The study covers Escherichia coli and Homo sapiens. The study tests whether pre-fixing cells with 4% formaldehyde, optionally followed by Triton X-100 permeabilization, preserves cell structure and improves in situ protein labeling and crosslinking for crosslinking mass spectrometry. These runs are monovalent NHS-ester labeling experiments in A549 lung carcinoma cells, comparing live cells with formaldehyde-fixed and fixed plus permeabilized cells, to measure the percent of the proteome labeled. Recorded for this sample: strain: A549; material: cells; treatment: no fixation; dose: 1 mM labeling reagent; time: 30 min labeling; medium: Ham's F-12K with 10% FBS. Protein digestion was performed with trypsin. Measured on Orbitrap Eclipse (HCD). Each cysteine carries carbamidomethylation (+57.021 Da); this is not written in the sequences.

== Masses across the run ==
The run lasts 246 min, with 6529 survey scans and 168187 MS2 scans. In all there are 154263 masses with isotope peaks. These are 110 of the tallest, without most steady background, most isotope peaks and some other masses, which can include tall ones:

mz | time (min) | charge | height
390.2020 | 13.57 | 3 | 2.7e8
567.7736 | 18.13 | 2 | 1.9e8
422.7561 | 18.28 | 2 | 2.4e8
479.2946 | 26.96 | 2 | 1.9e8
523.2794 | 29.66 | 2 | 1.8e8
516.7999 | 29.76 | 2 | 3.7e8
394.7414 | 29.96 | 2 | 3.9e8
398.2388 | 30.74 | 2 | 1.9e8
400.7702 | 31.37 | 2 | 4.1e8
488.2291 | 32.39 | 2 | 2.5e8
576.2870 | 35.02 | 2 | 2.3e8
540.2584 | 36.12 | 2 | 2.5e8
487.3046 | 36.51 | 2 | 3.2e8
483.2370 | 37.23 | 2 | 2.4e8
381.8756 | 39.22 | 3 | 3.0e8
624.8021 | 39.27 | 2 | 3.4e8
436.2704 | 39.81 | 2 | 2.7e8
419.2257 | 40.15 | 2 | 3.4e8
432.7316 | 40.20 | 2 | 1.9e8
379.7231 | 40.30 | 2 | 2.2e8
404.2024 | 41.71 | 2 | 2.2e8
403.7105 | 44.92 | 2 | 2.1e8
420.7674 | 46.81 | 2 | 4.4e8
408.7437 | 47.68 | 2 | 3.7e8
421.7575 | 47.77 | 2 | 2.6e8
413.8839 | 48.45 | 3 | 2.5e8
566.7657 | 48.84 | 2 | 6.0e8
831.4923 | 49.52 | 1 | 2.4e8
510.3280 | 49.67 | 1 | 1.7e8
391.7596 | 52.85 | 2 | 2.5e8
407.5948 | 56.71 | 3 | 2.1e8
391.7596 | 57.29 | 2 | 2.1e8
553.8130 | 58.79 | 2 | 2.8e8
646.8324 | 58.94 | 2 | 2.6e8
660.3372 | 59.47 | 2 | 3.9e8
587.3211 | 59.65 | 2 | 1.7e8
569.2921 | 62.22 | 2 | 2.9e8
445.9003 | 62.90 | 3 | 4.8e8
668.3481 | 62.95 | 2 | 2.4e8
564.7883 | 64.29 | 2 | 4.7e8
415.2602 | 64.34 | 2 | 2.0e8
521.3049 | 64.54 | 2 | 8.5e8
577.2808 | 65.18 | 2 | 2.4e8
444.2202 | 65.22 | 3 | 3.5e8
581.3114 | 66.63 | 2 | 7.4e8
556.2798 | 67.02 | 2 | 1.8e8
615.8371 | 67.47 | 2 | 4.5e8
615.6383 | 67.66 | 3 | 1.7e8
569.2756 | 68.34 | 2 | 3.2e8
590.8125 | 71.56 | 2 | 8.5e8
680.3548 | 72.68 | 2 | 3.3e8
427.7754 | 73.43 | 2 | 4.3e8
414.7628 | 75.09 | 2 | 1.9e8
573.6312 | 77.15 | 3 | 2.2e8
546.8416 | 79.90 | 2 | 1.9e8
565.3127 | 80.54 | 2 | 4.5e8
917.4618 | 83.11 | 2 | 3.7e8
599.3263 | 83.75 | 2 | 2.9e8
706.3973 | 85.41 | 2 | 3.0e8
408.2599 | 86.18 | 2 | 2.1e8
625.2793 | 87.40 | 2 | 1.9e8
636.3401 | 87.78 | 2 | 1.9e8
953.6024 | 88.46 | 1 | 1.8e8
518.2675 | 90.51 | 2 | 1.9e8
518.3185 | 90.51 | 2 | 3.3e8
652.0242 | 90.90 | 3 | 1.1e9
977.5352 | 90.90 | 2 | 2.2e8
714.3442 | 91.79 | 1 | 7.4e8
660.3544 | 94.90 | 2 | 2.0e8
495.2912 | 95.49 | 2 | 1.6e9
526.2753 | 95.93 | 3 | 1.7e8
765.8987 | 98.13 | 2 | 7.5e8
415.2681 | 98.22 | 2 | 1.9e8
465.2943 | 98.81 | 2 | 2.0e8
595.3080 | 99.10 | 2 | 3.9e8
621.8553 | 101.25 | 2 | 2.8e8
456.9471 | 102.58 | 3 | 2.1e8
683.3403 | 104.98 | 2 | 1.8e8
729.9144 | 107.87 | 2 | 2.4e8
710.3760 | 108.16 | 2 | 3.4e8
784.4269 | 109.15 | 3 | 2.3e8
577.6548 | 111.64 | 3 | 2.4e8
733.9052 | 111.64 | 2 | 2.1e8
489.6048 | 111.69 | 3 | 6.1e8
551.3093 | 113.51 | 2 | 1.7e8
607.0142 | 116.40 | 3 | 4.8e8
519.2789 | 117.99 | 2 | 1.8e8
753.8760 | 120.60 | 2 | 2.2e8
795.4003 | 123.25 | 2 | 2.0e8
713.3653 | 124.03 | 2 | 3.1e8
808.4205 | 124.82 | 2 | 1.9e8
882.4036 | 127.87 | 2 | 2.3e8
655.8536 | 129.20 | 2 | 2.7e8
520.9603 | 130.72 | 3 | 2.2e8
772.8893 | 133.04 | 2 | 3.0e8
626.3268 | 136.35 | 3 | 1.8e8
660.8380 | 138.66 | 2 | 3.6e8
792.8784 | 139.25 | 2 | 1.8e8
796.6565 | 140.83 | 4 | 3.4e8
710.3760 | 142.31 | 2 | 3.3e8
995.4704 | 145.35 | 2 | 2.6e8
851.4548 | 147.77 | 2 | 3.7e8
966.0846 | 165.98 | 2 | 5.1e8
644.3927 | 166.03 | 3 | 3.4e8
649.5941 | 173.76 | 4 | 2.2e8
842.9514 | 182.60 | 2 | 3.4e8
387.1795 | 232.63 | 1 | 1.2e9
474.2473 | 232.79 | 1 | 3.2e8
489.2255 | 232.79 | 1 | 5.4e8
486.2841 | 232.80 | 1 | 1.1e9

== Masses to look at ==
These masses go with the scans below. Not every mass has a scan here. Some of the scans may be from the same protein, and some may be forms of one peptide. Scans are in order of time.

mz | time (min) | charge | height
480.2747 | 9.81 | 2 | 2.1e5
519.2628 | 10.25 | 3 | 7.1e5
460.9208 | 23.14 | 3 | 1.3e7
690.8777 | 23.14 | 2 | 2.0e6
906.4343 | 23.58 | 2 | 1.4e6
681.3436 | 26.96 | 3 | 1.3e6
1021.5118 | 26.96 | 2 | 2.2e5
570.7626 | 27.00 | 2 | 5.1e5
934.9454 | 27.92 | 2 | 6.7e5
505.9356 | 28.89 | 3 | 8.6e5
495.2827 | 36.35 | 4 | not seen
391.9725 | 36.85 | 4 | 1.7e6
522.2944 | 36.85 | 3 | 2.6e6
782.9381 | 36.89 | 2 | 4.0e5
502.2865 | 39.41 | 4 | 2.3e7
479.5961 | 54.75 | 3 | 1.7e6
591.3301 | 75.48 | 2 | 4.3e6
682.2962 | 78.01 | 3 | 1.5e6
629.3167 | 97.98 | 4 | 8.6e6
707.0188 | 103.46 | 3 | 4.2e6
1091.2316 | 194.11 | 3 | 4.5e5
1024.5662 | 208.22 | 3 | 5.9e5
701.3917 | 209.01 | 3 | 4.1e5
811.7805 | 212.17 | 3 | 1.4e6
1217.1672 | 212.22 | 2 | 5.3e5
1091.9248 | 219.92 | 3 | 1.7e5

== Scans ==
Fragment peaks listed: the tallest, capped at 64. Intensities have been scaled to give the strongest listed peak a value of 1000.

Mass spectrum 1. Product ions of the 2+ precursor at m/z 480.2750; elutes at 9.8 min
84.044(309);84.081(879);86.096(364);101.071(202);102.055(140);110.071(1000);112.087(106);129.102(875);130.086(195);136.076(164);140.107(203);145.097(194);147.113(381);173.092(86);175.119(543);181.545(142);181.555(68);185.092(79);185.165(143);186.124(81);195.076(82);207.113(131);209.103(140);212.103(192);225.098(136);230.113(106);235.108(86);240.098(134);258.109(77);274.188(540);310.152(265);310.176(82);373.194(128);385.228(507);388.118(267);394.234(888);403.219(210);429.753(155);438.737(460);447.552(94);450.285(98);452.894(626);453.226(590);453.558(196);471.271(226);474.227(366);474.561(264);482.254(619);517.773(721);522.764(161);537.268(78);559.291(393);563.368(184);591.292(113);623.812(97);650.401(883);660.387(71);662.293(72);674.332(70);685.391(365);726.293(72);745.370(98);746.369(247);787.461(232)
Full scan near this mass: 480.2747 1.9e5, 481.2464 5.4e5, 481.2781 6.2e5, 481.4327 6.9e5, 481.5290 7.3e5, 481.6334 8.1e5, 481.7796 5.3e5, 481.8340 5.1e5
Call: TAHSLFKR
Confidence in the match: 0.99
Protein: Exportin-2 (CSE1L, P55060)
Fragment annotation: [(110.071, "imm H"), (394.234, "y6^2+"), (650.401, "y5"), (84.081, "imm K-NH3"), (175.119, "y1"), (385.228, "y6-H2O^2+"), (86.096, "imm L/I"), (310.152, "b3"), (787.461, "y6"), (471.271, "prec-H2O^2+"), (145.097, "a2"), (563.368, "y4"), (429.753, "y7^2+"), (112.087, "imm R-NH3"), (450.285, "y3"), (173.092, "b2")]

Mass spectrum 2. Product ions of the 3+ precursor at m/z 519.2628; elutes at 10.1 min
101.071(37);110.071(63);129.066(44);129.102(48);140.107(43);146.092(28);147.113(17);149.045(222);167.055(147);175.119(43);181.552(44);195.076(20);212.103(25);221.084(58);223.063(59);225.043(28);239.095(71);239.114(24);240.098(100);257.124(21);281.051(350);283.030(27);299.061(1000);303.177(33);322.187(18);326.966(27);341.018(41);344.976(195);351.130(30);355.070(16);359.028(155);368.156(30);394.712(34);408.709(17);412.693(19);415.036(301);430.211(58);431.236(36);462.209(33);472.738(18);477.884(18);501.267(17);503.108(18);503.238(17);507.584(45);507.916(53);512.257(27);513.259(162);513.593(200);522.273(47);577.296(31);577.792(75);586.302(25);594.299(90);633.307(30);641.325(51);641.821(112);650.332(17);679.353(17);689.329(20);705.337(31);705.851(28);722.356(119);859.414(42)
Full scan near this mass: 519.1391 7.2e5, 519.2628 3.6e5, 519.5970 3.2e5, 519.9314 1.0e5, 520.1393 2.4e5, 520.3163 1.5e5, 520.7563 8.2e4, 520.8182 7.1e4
Call: QQQQK[Propionyl]HQYQQR
Confidence in the match: 0.90
Protein: Eukaryotic translation initiation factor 3 subunit H (EIF3H, O15372)
Fragment annotation: [(513.593, "prec-H2O^3+ M+1"), (513.259, "prec-H2O^3+"), (722.356, "y5"), (641.821, "y9-NH3^2+"), (240.098, "b2-NH3"), (594.299, "y4"), (577.792, "y8-NH3^2+"), (110.071, "imm H"), (430.211, "y6^2+"), (522.273, "y7^2+"), (175.119, "y1"), (859.414, "y6"), (101.071, "a1"), (431.236, "y3"), (303.177, "y2"), (705.337, "y5-NH3"), (368.156, "b3-NH3"), (705.851, "y10-NH3^2+"), (586.302, "y8^2+"), (239.114, "b2-H2O"), (257.124, "b2"), (472.738, "b7-H2O^2+"), (679.353, "b5-H2O"), (650.332, "y9^2+"), (408.709, "b6-H2O^2+")]

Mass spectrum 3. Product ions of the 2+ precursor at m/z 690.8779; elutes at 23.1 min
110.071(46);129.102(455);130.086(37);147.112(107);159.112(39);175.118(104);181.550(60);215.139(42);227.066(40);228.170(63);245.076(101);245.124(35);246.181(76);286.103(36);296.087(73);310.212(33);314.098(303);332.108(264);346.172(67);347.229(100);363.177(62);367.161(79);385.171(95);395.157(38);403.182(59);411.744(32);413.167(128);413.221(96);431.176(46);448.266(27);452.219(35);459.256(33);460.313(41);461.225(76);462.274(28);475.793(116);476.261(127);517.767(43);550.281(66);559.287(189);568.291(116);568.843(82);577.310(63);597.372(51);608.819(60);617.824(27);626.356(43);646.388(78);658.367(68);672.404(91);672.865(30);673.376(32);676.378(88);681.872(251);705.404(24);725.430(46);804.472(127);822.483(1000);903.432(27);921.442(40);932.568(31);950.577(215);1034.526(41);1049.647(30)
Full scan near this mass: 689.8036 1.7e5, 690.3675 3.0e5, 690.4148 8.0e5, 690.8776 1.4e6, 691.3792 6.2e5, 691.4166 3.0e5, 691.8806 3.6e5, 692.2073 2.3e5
Call: EDSVKPGAHLTVK
Confidence in the match: 0.99
Protein: Heterogeneous nuclear ribonucleoprotein A3 (HNRNPA3, P51991)
Fragment annotation: [(822.483, "y8"), (129.102, "y1-H2O"), (314.098, "b3-H2O"), (332.108, "b3"), (681.872, "prec-H2O^2+"), (950.577, "y9"), (559.287, "b11-H2O^2+"), (413.167, "b4-H2O"), (476.261, "internal PGAHL"), (804.472, "y8-H2O"), (475.793, "y9^2+"), (568.291, "b11^2+"), (147.112, "y1"), (245.076, "b2"), (347.229, "y3"), (568.843, "y11^2+"), (461.225, "b9^2+"), (246.181, "y2"), (577.310, "internal PGAHLT"), (228.170, "y2-H2O"), (363.177, "internal PGAH"), (608.819, "b12-H2O^2+"), (403.182, "a4"), (597.372, "y5"), (110.071, "imm H"), (431.176, "b4"), (725.430, "y7"), (517.767, "b10^2+"), (626.356, "y12^2+"), (215.139, "internal LT"), (1034.526, "b10"), (460.313, "y4"), (227.066, "b2-H2O"), (921.442, "b9"), (130.086, "y1-NH3"), (452.219, "b9-H2O^2+"), (411.744, "y8^2+"), (932.568, "y9-H2O"), (1049.647, "y10"), (617.824, "b12^2+"), (903.432, "b9-H2O")]

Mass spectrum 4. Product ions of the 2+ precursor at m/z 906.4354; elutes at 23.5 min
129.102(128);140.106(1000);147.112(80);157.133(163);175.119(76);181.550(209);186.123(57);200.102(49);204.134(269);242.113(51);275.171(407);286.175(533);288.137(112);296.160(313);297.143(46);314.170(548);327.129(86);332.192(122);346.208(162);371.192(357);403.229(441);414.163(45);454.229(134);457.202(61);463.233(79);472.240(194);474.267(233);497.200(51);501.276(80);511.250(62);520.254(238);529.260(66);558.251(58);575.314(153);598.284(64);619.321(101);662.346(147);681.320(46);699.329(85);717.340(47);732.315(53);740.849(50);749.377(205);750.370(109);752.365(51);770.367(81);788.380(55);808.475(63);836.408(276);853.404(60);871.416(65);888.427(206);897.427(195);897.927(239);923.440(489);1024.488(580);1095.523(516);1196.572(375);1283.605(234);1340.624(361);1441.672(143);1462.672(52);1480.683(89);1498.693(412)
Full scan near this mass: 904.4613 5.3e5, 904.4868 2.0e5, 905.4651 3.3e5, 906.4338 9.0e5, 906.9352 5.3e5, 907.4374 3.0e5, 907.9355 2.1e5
Call: K[Propionyl]EGTGSTATSSSSTAGAAGK
Confidence in the match: 0.75
Next best: [Propionyl]-KEGTGSTATSSSSTAGAAGK (0.10)
Localization is not certain.
Protein: Eukaryotic translation initiation factor 3 subunit H (EIF3H, O15372)
Fragment annotation (best match): [(1024.488, "y12"), (314.170, "b2"), (286.175, "a2"), (1095.523, "y13"), (923.440, "y11"), (403.229, "y5"), (1498.693, "y18"), (275.171, "y3"), (1196.572, "y14"), (1340.624, "y16"), (371.192, "b3"), (296.160, "b2-H2O"), (836.408, "y10"), (204.134, "y2"), (897.927, "prec-NH3^2+"), (1283.605, "y15"), (474.267, "y6"), (749.377, "y9"), (897.427, "prec-H2O^2+"), (472.240, "b4"), (157.133, "a1"), (346.208, "y4"), (575.314, "y7"), (662.346, "y8"), (1441.672, "y17"), (454.229, "b4-H2O"), (129.102, "y1-H2O"), (1480.683, "y18-H2O"), (699.329, "b7-H2O"), (770.367, "b8-H2O"), (147.112, "y1"), (529.260, "b5"), (871.416, "b9-H2O"), (598.284, "b6-H2O"), (511.250, "b5-H2O"), (186.123, "y2-H2O"), (788.380, "b8"), (740.849, "y18-H2O^2+"), (200.102, "internal AGA"), (717.340, "b7"), (297.143, "b2-NH3")]

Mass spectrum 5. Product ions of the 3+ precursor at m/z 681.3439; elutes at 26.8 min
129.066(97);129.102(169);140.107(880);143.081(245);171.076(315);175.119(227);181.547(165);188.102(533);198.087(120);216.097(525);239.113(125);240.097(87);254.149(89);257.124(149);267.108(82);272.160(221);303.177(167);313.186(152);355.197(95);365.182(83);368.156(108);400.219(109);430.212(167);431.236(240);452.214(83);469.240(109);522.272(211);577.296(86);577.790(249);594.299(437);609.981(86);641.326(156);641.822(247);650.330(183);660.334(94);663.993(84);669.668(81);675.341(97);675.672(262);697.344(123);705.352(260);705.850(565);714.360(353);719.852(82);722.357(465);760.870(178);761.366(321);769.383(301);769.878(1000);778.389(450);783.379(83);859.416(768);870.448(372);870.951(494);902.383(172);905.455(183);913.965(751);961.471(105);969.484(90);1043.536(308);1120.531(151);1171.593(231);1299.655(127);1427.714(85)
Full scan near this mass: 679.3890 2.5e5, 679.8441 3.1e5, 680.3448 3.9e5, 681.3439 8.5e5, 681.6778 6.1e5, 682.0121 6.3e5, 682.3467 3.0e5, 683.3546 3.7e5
Compared with scan 2, this peptide measures about 486.24 Da heavier. Recurring here: scan 2's y2, y3, y4, y5, y6, y6^2+, y7^2+ and y9^2+.
Call: NTSK[Propionyl]QQQQK[Propionyl]HQYQQR
Confidence in the match: 0.90
Protein: Eukaryotic translation initiation factor 3 subunit H (EIF3H, O15372)
Fragment annotation: [(769.878, "y11-NH3^2+"), (859.416, "y6"), (913.965, "y13^2+"), (705.850, "y10-NH3^2+"), (188.102, "a2"), (216.097, "b2"), (870.951, "y12^2+ M+1"), (722.357, "y5"), (778.389, "y11^2+"), (594.299, "y4"), (870.448, "y12^2+"), (714.360, "y10^2+"), (1043.536, "y7"), (675.672, "prec-NH3^3+"), (577.790, "y8-NH3^2+"), (641.822, "y9-NH3^2+"), (431.236, "y3"), (1171.593, "y8"), (175.119, "y1"), (272.160, "internal SK[Propionyl]"), (522.272, "y7^2+"), (905.455, "y13-NH3^2+"), (650.330, "y9^2+"), (303.177, "y2"), (430.212, "y6^2+"), (313.186, "internal K[Propionyl]Q"), (257.124, "internal QQ"), (1299.655, "y9"), (198.087, "b2-H2O"), (400.219, "internal SK[Propionyl]Q"), (469.240, "b4-H2O"), (675.341, "prec-H2O^3+"), (254.149, "internal SK[Propionyl]-H2O"), (1427.714, "y10")]

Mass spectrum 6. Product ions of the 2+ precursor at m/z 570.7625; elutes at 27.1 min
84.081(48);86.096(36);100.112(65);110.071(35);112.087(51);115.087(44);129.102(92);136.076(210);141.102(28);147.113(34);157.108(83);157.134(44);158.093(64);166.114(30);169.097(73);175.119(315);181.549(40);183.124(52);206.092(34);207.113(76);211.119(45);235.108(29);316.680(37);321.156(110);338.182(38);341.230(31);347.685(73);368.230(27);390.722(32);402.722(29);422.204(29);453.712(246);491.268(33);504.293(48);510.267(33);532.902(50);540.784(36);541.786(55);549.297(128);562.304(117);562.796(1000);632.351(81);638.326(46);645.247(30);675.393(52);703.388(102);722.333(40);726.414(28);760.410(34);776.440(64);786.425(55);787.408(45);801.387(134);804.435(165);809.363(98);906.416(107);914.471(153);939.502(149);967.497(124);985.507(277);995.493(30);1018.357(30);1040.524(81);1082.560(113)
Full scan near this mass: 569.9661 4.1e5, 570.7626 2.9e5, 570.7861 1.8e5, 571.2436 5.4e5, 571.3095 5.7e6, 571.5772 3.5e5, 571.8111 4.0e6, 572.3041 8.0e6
Call: YAPSCAK[Propionyl]CK
Confidence in the match: 0.90
Protein: PDZ and LIM domain protein 7 (PDLIM7, Q9NR12)
Fragment annotation: [(453.712, "y7^2+"), (136.076, "imm Y"), (562.304, "y4"), (906.416, "y7"), (809.363, "y6"), (129.102, "y1-H2O"), (207.113, "a2"), (84.081, "imm K-NH3"), (722.333, "y5"), (147.113, "y1"), (491.268, "y3"), (235.108, "b2")]

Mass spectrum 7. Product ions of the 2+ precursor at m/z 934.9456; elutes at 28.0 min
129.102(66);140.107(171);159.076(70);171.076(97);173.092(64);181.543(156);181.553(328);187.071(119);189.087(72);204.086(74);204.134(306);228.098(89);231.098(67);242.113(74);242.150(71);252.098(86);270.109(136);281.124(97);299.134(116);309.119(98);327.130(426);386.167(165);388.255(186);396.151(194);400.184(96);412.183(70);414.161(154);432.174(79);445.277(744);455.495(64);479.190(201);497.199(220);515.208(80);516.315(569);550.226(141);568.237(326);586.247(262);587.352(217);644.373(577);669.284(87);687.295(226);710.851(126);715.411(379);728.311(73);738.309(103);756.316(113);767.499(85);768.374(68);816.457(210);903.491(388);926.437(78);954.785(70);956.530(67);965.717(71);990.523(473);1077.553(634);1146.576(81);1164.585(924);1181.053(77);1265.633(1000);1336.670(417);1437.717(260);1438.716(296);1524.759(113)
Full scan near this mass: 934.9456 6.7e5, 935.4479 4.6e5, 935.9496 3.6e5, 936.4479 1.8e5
Call: EGTGSTATSSSSTAGAAGK[Propionyl]GK
Confidence in the match: 0.90
Protein: Eukaryotic translation initiation factor 3 subunit H (EIF3H, O15372)
Fragment annotation: [(1265.633, "y14"), (1164.585, "y13"), (445.277, "y4"), (1077.553, "y12"), (644.373, "y7"), (516.315, "y5"), (990.523, "y11"), (327.130, "b4-H2O"), (1336.670, "y15"), (903.491, "y10"), (715.411, "y8"), (204.134, "y2"), (1438.716, "y16 M+1"), (586.247, "b7-H2O"), (1437.717, "y16"), (687.295, "b8-H2O"), (587.352, "y6"), (816.457, "y9"), (388.255, "y3"), (414.161, "b5-H2O"), (270.109, "b3-H2O"), (710.851, "y16-NH3^2+"), (187.071, "b2"), (1524.759, "y17"), (171.076, "internal ST-H2O"), (1146.576, "y13-H2O"), (515.208, "b6-H2O"), (432.174, "b5"), (926.437, "prec-NH3^2+"), (189.087, "internal ST"), (242.150, "internal GK[Propionyl]"), (159.076, "a2"), (129.102, "y1-H2O"), (173.092, "internal TA")]

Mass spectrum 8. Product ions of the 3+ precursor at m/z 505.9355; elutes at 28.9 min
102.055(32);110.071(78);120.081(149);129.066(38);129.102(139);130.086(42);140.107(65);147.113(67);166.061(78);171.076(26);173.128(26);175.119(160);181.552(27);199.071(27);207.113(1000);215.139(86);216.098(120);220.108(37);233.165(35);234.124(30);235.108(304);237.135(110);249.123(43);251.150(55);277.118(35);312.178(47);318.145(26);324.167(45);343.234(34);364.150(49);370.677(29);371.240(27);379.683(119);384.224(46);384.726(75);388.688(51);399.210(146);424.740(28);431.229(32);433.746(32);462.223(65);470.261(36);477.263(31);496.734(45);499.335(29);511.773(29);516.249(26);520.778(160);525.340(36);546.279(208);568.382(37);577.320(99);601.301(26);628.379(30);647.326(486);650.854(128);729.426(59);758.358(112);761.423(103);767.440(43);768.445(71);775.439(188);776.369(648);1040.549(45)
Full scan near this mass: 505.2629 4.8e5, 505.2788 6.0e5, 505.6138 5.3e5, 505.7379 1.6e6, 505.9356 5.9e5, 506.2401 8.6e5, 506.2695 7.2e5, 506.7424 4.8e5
Call: TNFISSHTEKPVR
Confidence in the match: 0.99
Protein: Activating signal cointegrator 1 complex subunit 3 (ASCC3, Q8N3C0)
Fragment annotation: [(175.119, "y1"), (520.778, "y9^2+"), (120.081, "imm F"), (650.854, "y11^2+"), (216.098, "b2"), (577.320, "y10^2+"), (110.071, "imm H"), (729.426, "y6"), (1040.549, "y9"), (102.055, "imm E"), (433.746, "y7^2+"), (477.263, "y8^2+"), (628.379, "y5"), (499.335, "y4"), (511.773, "y9-H2O^2+"), (424.740, "y7-H2O^2+"), (371.240, "y3"), (199.071, "b2-NH3")]
Likely co-fragmented peptide: SFETFSHR [z=2] - b2 235.108, y2 312.178, b3 364.150, y3 399.210, y4 546.279, y5 647.326, y6 776.369

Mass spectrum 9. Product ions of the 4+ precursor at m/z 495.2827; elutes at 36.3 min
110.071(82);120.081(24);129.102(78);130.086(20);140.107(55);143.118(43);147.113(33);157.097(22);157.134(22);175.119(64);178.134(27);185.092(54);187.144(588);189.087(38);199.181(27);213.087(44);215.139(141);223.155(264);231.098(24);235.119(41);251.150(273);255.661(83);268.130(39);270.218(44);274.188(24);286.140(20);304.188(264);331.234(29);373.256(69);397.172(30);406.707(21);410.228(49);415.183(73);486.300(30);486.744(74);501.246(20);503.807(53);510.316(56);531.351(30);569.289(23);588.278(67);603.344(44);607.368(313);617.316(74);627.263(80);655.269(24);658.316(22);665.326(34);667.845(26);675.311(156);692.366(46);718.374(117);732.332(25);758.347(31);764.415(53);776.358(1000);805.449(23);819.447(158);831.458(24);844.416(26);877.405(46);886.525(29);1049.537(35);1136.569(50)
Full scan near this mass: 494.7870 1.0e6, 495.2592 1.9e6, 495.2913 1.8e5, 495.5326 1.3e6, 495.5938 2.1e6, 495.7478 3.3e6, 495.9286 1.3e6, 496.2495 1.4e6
Call: AVSREDSVKPGAHLTVK[Propionyl]K
Confidence in the match: 0.40
Protein: Heterogeneous nuclear ribonucleoprotein A3 (HNRNPA3, P51991), if the peptide is right
Fragment annotation: [(110.071, "imm H"), (129.102, "y1-H2O"), (503.807, "y9^2+"), (603.344, "y16^3+"), (143.118, "a2"), (147.113, "y1"), (531.351, "y4"), (331.234, "y2"), (667.845, "b13^2+"), (844.416, "b8"), (658.316, "b6"), (130.086, "y1-NH3")]

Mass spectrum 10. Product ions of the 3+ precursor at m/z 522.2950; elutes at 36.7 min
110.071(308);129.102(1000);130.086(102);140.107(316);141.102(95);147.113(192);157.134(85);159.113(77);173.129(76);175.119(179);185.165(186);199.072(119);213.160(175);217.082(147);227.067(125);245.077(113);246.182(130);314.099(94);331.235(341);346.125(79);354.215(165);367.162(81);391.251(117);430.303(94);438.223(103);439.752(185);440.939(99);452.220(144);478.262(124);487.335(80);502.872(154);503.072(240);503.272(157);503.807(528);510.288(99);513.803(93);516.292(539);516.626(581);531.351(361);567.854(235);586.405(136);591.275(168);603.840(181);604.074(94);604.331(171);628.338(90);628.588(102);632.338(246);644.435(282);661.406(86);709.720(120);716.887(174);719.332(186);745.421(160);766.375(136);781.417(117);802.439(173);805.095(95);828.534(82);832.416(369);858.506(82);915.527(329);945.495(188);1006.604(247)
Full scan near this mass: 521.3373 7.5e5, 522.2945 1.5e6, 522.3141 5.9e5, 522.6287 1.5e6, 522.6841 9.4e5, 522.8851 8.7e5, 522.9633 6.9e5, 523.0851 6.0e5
Relative to scan 3, the neutral mass is about 184.12 Da heavier. The peaks in common include that scan's b2 and y1. Shifted by that mass, divided by the ion's charge: that scan's y2 to 430.303 (y3 here), y3 to 531.351 (y4 here), y4 to 644.435 (y5 here), y8 to 1006.604 (y9 here), y8^2+ to 503.807 (y9^2+ here).
Call: EDSVKPGAHLTVK[Propionyl]K
Confidence in the match: 0.90
Protein: Heterogeneous nuclear ribonucleoprotein A3 (HNRNPA3, P51991)
Fragment annotation: [(129.102, "y1-H2O"), (516.626, "prec-H2O^3+ M+1"), (516.292, "prec-H2O^3+"), (503.807, "y9^2+"), (531.351, "y4"), (331.235, "y2"), (110.071, "imm H"), (644.435, "y5"), (1006.604, "y9"), (567.854, "y10^2+"), (147.113, "y1"), (354.215, "internal KPGA"), (217.082, "a2"), (452.220, "b9-H2O^2+"), (766.375, "b8-H2O"), (227.067, "b2-H2O"), (391.251, "y6^2+"), (245.077, "b2"), (130.086, "y1-NH3"), (440.939, "y12^3+"), (314.099, "b3-H2O"), (430.303, "y3")]

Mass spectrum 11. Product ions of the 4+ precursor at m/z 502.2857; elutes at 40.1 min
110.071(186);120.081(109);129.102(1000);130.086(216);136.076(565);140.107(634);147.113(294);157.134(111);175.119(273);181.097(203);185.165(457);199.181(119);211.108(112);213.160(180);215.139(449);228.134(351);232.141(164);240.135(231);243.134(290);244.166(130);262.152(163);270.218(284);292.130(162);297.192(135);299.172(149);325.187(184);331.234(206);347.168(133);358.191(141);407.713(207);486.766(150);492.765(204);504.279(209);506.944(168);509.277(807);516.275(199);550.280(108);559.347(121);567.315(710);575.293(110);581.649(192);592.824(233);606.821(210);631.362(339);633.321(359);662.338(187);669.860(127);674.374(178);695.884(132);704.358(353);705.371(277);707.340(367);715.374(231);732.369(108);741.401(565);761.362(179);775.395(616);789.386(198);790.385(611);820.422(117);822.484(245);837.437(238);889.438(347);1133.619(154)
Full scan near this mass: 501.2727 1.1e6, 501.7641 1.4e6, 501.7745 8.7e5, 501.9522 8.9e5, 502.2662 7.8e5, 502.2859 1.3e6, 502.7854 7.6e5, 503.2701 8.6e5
Call: RAVSREDSVK[Propionyl]PGAHLTVK
Confidence in the match: 0.40
Protein: Heterogeneous nuclear ribonucleoprotein A3 (HNRNPA3, P51991), if the peptide is right
Fragment annotation: [(129.102, "y1-H2O"), (147.113, "y1"), (822.484, "y8"), (592.824, "b10^2+"), (130.086, "y1-NH3"), (407.713, "b7^2+"), (516.275, "b14^3+"), (110.071, "imm H"), (669.860, "b12^2+")]

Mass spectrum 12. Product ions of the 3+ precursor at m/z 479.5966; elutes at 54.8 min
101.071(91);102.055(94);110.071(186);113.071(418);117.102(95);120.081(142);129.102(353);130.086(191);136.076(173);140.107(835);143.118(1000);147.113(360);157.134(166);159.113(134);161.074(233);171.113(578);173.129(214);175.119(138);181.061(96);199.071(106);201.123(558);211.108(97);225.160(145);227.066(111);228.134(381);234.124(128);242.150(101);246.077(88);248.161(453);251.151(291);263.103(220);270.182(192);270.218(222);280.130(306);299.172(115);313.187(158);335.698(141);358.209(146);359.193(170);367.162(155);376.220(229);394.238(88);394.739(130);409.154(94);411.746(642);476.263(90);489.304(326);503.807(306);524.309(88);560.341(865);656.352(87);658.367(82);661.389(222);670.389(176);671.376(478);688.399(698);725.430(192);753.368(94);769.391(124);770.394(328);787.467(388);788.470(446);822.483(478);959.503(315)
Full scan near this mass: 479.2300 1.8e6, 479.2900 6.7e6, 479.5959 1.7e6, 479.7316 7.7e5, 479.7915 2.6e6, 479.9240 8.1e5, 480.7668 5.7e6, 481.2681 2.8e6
Call: EDSVK[Propionyl]PGAHLTVK
Confidence in the match: 0.40
Protein: Heterogeneous nuclear ribonucleoprotein A3 (HNRNPA3, P51991), if the peptide is right
Fragment annotation: [(411.746, "y8^2+"), (822.483, "y8"), (147.113, "y1"), (129.102, "y1-H2O"), (503.807, "y9^2+"), (725.430, "y7"), (130.086, "y1-NH3"), (110.071, "imm H"), (227.066, "b2-H2O"), (102.055, "a1")]

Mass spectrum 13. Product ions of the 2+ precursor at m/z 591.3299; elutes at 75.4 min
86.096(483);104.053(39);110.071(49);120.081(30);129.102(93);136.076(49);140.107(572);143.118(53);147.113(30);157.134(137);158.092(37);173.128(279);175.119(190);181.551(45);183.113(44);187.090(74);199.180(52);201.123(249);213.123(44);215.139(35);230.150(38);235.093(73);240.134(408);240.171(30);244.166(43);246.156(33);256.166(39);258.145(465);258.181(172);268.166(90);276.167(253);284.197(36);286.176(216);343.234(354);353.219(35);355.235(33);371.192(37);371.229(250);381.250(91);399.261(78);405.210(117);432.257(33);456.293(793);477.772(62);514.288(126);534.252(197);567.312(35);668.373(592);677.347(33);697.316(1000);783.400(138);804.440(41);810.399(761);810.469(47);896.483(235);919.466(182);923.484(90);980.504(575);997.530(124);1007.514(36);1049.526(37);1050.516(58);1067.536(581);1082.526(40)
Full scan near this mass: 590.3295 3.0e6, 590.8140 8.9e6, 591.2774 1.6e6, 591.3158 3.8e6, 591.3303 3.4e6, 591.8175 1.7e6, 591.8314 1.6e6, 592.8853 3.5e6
Call: K[Propionyl]TLDPDPAIR
Confidence in the match: 0.90
Protein: Exportin-2 (CSE1L, P55060)
Fragment annotation: [(456.293, "y4"), (668.373, "y6"), (980.504, "y9-NH3"), (86.096, "imm L/I"), (896.483, "y8"), (286.176, "b2"), (175.119, "y1"), (258.181, "a2"), (783.400, "y7"), (157.134, "a1"), (514.288, "b4"), (997.530, "y9"), (381.250, "b3-H2O"), (268.166, "b2-H2O"), (399.261, "b3"), (158.092, "y1-NH3")]

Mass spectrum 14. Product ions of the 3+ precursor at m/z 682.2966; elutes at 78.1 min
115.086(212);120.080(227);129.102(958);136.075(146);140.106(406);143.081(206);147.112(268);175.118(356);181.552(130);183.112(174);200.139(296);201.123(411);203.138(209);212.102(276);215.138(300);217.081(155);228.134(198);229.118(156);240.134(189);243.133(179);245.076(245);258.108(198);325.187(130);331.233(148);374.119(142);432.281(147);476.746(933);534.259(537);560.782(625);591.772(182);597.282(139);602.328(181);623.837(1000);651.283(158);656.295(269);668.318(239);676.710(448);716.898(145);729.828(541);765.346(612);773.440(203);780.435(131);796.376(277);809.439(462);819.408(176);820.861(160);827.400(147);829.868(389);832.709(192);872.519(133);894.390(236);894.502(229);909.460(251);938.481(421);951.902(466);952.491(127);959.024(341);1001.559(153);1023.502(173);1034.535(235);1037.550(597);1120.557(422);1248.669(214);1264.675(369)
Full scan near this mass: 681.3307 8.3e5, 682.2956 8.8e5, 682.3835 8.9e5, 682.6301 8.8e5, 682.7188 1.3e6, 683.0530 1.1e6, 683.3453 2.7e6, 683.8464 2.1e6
Call: AADEEAFEDN[Deamidated]SEEYIRR
Confidence in the match: 0.99
Protein: Exportin-2 (CSE1L, P55060)
Fragment annotation: [(476.746, "y7^2+"), (765.346, "y12^2+"), (729.828, "y11^2+"), (534.259, "y8^2+"), (951.902, "y15^2+"), (829.868, "y13^2+"), (175.118, "y1"), (656.295, "y10^2+"), (894.390, "y14^2+"), (120.080, "imm F"), (115.086, "a2"), (143.081, "b2"), (258.108, "b3"), (591.772, "y9^2+"), (820.861, "y13-H2O^2+"), (136.075, "imm Y"), (374.119, "internal DEE"), (952.491, "y7")]

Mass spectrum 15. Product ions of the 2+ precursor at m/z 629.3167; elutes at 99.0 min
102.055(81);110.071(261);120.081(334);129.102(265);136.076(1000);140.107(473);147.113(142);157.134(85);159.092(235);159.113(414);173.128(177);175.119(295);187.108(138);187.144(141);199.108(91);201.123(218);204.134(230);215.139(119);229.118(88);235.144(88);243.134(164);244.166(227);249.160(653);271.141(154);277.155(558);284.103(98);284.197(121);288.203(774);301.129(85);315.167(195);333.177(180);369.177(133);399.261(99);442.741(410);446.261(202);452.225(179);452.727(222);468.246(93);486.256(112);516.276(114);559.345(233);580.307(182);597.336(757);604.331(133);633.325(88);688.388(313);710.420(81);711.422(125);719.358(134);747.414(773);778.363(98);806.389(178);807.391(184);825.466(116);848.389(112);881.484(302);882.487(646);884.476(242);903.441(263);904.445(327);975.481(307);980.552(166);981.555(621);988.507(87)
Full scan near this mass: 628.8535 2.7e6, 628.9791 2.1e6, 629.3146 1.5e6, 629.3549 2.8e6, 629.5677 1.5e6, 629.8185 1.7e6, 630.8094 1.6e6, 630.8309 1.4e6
Call: unidentified

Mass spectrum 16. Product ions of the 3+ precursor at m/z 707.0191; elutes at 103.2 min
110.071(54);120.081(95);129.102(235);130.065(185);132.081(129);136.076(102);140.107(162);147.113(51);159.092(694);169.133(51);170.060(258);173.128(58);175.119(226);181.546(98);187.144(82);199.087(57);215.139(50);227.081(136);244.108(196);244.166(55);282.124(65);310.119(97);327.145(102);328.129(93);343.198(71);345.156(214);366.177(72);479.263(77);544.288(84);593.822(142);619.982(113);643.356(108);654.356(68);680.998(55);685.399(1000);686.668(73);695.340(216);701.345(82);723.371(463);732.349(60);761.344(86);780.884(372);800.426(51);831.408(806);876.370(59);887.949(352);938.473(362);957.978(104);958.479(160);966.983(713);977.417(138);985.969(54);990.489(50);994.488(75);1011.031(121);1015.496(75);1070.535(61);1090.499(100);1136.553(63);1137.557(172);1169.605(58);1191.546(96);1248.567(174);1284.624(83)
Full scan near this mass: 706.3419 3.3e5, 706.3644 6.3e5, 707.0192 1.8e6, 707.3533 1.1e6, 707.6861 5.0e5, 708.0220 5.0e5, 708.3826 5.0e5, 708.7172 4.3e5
Call: WGTLTDCVVMRDPQTK[Propionyl]R
Confidence in the match: 0.90
Protein: Heterogeneous nuclear ribonucleoprotein A3 (HNRNPA3, P51991)
Fragment annotation: [(685.399, "y5"), (831.408, "y13^2+"), (966.983, "y16^2+"), (159.092, "imm W"), (723.371, "y11^2+"), (780.884, "y12^2+"), (938.473, "y15^2+"), (887.949, "y14^2+"), (175.119, "y1"), (345.156, "b3"), (244.108, "b2"), (958.479, "y16-NH3^2+"), (593.822, "y9^2+"), (643.356, "y10^2+"), (957.978, "y16-H2O^2+"), (327.145, "b3-H2O"), (544.288, "y8^2+"), (187.144, "internal TL-CO"), (701.345, "prec-NH3^3+"), (1070.535, "y8-NH3"), (1169.605, "y9-NH3"), (800.426, "y6"), (215.139, "internal TL")]

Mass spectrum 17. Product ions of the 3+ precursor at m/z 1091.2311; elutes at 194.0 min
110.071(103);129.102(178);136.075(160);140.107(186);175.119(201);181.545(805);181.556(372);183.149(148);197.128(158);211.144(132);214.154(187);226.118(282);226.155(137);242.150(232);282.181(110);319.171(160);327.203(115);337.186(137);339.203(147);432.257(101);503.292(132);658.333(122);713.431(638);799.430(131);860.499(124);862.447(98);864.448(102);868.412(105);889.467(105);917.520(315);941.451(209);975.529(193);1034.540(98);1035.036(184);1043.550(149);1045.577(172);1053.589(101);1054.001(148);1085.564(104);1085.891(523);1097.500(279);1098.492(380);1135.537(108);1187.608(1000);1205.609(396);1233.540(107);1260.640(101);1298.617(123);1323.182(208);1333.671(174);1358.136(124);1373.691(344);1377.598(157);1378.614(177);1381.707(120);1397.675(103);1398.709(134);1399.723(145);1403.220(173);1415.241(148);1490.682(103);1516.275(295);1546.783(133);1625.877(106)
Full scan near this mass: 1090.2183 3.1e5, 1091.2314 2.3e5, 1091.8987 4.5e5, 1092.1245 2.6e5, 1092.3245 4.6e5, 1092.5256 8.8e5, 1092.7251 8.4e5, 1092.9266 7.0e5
Call: QLSDAISIIGREDFPQKWPDLLTEMVNR
Confidence in the match: 0.90
Protein: Exportin-2 (CSE1L, P55060)
Fragment annotation: [(1187.608, "y10"), (1205.609, "b21^2+"), (1373.691, "y11"), (242.150, "b2"), (175.119, "y1"), (975.529, "y8"), (214.154, "a2"), (1035.036, "b18-NH3^2+ M+1"), (1399.723, "b13 M+1"), (1398.709, "b13"), (1381.707, "b13-NH3"), (1085.564, "prec-NH3^3+"), (862.447, "y7"), (1034.540, "b18-NH3^2+")]

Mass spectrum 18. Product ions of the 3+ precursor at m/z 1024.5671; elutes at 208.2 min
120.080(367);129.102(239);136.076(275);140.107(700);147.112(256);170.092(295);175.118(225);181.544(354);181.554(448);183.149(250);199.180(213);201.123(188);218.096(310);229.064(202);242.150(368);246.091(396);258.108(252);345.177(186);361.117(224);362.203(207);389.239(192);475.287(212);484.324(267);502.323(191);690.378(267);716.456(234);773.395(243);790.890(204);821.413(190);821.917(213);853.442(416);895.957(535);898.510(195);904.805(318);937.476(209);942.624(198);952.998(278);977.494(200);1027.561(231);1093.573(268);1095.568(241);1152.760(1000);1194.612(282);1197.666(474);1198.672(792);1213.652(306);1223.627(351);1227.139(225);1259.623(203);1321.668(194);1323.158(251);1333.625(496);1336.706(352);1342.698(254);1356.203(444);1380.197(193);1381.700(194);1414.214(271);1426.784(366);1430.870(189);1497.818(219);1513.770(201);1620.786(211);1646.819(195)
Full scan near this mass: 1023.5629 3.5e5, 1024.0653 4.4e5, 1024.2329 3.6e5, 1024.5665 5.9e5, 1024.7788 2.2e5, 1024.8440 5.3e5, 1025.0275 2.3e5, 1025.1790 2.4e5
Call: RPAEK[Propionyl]FLESVEGNQNYPLLLLTLLEK at M+1
Confidence in the match: 0.40
Protein: Exportin-2 (CSE1L, P55060), if the peptide is right
Fragment annotation: [(1152.760, "y10"), (120.080, "imm F"), (1213.652, "b10"), (136.076, "imm Y"), (147.112, "y1"), (1342.698, "b11"), (129.102, "y1-H2O"), (716.456, "y6"), (1027.561, "b8"), (821.917, "b14^2+ M+1"), (1513.770, "b13"), (942.624, "y8"), (898.510, "b7"), (1381.700, "b12-H2O"), (389.239, "y3"), (502.323, "y4"), (821.413, "b14^2+")]

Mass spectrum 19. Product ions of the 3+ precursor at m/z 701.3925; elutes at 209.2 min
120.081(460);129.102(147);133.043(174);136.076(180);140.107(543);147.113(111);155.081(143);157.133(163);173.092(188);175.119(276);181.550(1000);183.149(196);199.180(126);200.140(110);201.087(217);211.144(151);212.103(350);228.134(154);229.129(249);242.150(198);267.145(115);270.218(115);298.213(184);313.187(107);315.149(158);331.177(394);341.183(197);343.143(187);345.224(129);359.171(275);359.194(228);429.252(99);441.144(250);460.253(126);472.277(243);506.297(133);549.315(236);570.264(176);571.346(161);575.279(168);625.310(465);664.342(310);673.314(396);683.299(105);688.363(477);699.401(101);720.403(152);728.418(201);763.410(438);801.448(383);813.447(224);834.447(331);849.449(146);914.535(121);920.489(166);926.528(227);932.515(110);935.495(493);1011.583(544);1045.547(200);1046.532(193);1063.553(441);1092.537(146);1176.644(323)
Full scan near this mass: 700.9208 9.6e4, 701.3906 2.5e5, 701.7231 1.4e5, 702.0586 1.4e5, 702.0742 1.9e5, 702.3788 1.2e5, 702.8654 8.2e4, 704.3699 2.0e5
Call: SSK[Propionyl]LVQNIIQTAVDQFVR
Confidence in the match: 0.90
Protein: A-kinase anchor protein 12 (AKAP12, Q02952)
Fragment annotation: [(935.495, "y8"), (120.081, "imm F"), (1063.553, "y9"), (763.410, "y6"), (834.447, "y7"), (1176.644, "y10"), (664.342, "y5"), (175.119, "y1"), (472.277, "b4"), (549.315, "y4"), (359.194, "b3"), (926.528, "b8"), (813.447, "b7"), (1045.547, "y9-H2O"), (341.183, "b3-H2O"), (1046.532, "y9-NH3"), (571.346, "b5"), (699.401, "b6")]

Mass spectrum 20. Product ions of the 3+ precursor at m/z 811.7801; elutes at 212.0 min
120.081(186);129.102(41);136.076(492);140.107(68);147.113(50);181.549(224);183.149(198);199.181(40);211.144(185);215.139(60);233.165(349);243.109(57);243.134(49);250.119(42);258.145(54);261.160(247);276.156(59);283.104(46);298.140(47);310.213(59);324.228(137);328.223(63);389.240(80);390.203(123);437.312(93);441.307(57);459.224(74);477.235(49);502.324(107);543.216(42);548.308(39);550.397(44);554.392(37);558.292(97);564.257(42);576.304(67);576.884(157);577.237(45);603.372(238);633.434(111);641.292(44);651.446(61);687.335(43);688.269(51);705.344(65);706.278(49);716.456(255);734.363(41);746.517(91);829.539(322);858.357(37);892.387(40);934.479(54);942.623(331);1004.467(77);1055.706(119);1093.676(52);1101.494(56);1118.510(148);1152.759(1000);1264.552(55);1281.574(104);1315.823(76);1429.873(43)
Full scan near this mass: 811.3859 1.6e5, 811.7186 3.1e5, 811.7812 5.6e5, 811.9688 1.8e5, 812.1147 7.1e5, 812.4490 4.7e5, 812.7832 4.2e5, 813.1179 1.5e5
Call: FLESVEGNQNYPLLLLTLLEK
Confidence in the match: 0.99
Protein: Exportin-2 (CSE1L, P55060)
Fragment annotation: [(1152.759, "y10"), (136.076, "imm Y"), (233.165, "a2"), (942.623, "y8"), (829.539, "y7"), (716.456, "y6"), (261.160, "b2"), (603.372, "y5"), (183.149, "internal PL-CO"), (120.081, "imm F"), (211.144, "internal PL"), (576.884, "y10^2+"), (1118.510, "b10"), (324.228, "internal PLL"), (390.203, "b3"), (1055.706, "y9"), (502.324, "y4"), (1281.574, "b11"), (558.292, "b5-H2O"), (437.312, "internal PLLL"), (389.240, "y3"), (1004.467, "b9"), (1315.823, "y11"), (459.224, "b4-H2O"), (576.304, "b5"), (705.344, "b6"), (328.223, "internal LLT"), (651.446, "internal PLLLLT"), (215.139, "internal LT"), (310.213, "internal LLT-H2O"), (276.156, "y2"), (243.109, "internal NQ"), (441.307, "internal LLLT"), (1101.494, "b10-NH3"), (1264.552, "b11-NH3"), (258.145, "y2-H2O"), (147.113, "y1"), (243.134, "internal LE"), (477.235, "b4"), (550.397, "internal PLLLL"), (1429.873, "y12"), (687.335, "b6-H2O"), (129.102, "y1-H2O"), (548.308, "a5")]

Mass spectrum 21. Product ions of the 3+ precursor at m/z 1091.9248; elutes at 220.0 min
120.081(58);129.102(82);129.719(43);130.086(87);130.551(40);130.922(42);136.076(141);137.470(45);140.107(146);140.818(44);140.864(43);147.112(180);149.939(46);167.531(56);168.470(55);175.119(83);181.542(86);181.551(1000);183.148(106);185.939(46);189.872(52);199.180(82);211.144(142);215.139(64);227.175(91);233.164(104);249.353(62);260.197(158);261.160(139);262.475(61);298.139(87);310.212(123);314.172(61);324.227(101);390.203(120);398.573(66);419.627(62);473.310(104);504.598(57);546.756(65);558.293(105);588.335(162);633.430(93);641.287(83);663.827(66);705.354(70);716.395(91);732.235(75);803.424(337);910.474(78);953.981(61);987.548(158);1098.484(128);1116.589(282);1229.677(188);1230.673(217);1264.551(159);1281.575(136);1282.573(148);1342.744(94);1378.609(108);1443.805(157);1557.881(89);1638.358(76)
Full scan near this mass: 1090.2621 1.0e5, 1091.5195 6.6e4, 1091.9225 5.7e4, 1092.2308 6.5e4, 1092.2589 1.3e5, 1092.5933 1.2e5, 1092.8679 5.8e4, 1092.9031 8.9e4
Compared with scan 20, the neutral mass is about 840.43 Da heavier. The peaks in common include that scan's b2, b3, b6, b11 and y1. Moved by the same mass: scan 20's y2 to 1116.589 (y9 here), y3 to 1229.677 (y10 here), y4 to 1342.744 (y11 here), y5 to 1443.805 (y12 here).
Call: FLESVEGNQNYPLLLLTLLEK[Propionyl]SQDNVIK
Confidence in the match: 0.90
Protein: Exportin-2 (CSE1L, P55060)
Fragment annotation: [(803.424, "y7"), (1116.589, "y9"), (1230.673, "y10 M+1"), (1229.677, "y10"), (147.112, "y1"), (588.335, "y5"), (1264.551, "b11-NH3"), (987.548, "y8"), (260.197, "y2"), (1443.805, "y12"), (1282.573, "b11 M+1"), (211.144, "internal PL"), (136.076, "imm Y"), (261.160, "b2"), (1281.575, "b11"), (390.203, "b3"), (183.148, "internal PL-CO"), (558.293, "b5-H2O"), (473.310, "y4"), (233.164, "a2"), (324.227, "internal PLL"), (1342.744, "y11"), (227.175, "internal LL"), (716.395, "y6"), (130.086, "y1-NH3"), (199.180, "internal LL-CO"), (129.102, "y1-H2O"), (705.354, "b6"), (215.139, "internal LT"), (314.172, "internal EK[Propionyl]"), (120.081, "imm F")]

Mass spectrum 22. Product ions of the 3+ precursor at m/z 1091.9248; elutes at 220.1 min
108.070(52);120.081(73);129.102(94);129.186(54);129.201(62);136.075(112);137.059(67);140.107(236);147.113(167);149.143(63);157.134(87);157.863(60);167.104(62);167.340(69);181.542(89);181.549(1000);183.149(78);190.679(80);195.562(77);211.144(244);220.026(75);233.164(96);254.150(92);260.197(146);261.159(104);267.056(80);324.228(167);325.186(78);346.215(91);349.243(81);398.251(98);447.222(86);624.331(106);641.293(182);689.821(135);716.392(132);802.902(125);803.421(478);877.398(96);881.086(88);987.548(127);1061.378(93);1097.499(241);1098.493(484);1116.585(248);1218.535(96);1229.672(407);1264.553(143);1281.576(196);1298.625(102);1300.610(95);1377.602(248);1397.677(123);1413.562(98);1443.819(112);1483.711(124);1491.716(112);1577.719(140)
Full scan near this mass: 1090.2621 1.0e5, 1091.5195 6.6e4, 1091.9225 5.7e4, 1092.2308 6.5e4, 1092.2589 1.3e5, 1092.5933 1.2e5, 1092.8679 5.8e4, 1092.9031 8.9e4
Call: FLESVEGNQNYPLLLLTLLEK[Propionyl]SQDNVIK
Confidence in the match: 0.40
Protein: Exportin-2 (CSE1L, P55060), if the peptide is right
Fragment annotation: [(803.421, "y7"), (1229.672, "y10"), (1116.585, "y9"), (1281.576, "b11"), (324.228, "internal PLL"), (147.113, "y1"), (260.197, "y2"), (1264.553, "b11-NH3"), (716.392, "y6"), (987.548, "y8"), (1443.819, "y12"), (1491.716, "b13"), (136.075, "imm Y"), (261.159, "b2"), (233.164, "a2"), (129.102, "y1-H2O"), (120.081, "imm F")]

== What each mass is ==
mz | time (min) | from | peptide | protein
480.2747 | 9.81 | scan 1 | TAHSLFKR | CSE1L
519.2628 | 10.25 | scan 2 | QQQQK[Propionyl]HQYQQR | EIF3H
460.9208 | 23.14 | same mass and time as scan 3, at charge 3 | EDSVKPGAHLTVK | HNRNPA3
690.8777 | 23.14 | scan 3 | EDSVKPGAHLTVK | HNRNPA3
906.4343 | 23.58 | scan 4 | K[Propionyl]EGTGSTATSSSSTAGAAGK (site uncertain) | EIF3H
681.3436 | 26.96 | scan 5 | NTSK[Propionyl]QQQQK[Propionyl]HQYQQR | EIF3H
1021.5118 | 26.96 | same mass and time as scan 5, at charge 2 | NTSK[Propionyl]QQQQK[Propionyl]HQYQQR | EIF3H
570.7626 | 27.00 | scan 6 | YAPSCAK[Propionyl]CK | PDLIM7
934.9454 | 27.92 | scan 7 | EGTGSTATSSSSTAGAAGK[Propionyl]GK | EIF3H
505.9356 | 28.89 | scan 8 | TNFISSHTEKPVR | ASCC3
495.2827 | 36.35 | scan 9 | AVSREDSVKPGAHLTVK[Propionyl]K (only a guess) | HNRNPA3, if the peptide is right
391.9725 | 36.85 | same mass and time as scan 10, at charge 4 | EDSVKPGAHLTVK[Propionyl]K | HNRNPA3
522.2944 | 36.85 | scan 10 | EDSVKPGAHLTVK[Propionyl]K | HNRNPA3
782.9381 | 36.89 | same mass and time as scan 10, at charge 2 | EDSVKPGAHLTVK[Propionyl]K | HNRNPA3
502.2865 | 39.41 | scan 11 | RAVSREDSVK[Propionyl]PGAHLTVK (only a guess) | HNRNPA3, if the peptide is right
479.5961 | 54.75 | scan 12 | EDSVK[Propionyl]PGAHLTVK (only a guess) | HNRNPA3, if the peptide is right
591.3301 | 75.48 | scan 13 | K[Propionyl]TLDPDPAIR | CSE1L
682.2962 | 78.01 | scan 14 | AADEEAFEDN[Deamidated]SEEYIRR | CSE1L
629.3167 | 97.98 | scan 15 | not assigned | -
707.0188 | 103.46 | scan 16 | WGTLTDCVVMRDPQTK[Propionyl]R | HNRNPA3
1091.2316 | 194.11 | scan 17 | QLSDAISIIGREDFPQKWPDLLTEMVNR | CSE1L
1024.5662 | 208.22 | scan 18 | RPAEK[Propionyl]FLESVEGNQNYPLLLLTLLEK at M+1 (only a guess) | CSE1L, if the peptide is right
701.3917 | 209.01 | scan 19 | SSK[Propionyl]LVQNIIQTAVDQFVR | AKAP12
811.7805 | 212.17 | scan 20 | FLESVEGNQNYPLLLLTLLEK | CSE1L
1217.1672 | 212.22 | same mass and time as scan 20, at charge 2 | FLESVEGNQNYPLLLLTLLEK | CSE1L
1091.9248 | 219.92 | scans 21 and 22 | FLESVEGNQNYPLLLLTLLEK[Propionyl]SQDNVIK | CSE1L

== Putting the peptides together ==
- Scans 1, 13, 14, 17, 20 and 21: 6 peptides of Exportin-2 (CSE1L, P55060). These scans cover residues 17-26, 32-59, 110-137, 152-159 and 356-372 of its 971 residues. Scans 18 and 22 may belong here too.
- Scans 2, 4, 5 and 7: 4 peptides of Eukaryotic translation initiation factor 3 subunit H (EIF3H, O15372). These scans cover residues 5-26 and 266-280 of its 352 residues.
- Scans 3, 10 and 16: 3 peptides of Heterogeneous nuclear ribonucleoprotein A3 (HNRNPA3, P51991). These scans cover residues 58-74 and 114-127 of its 378 residues. Scans 9, 11 and 12 may belong here too.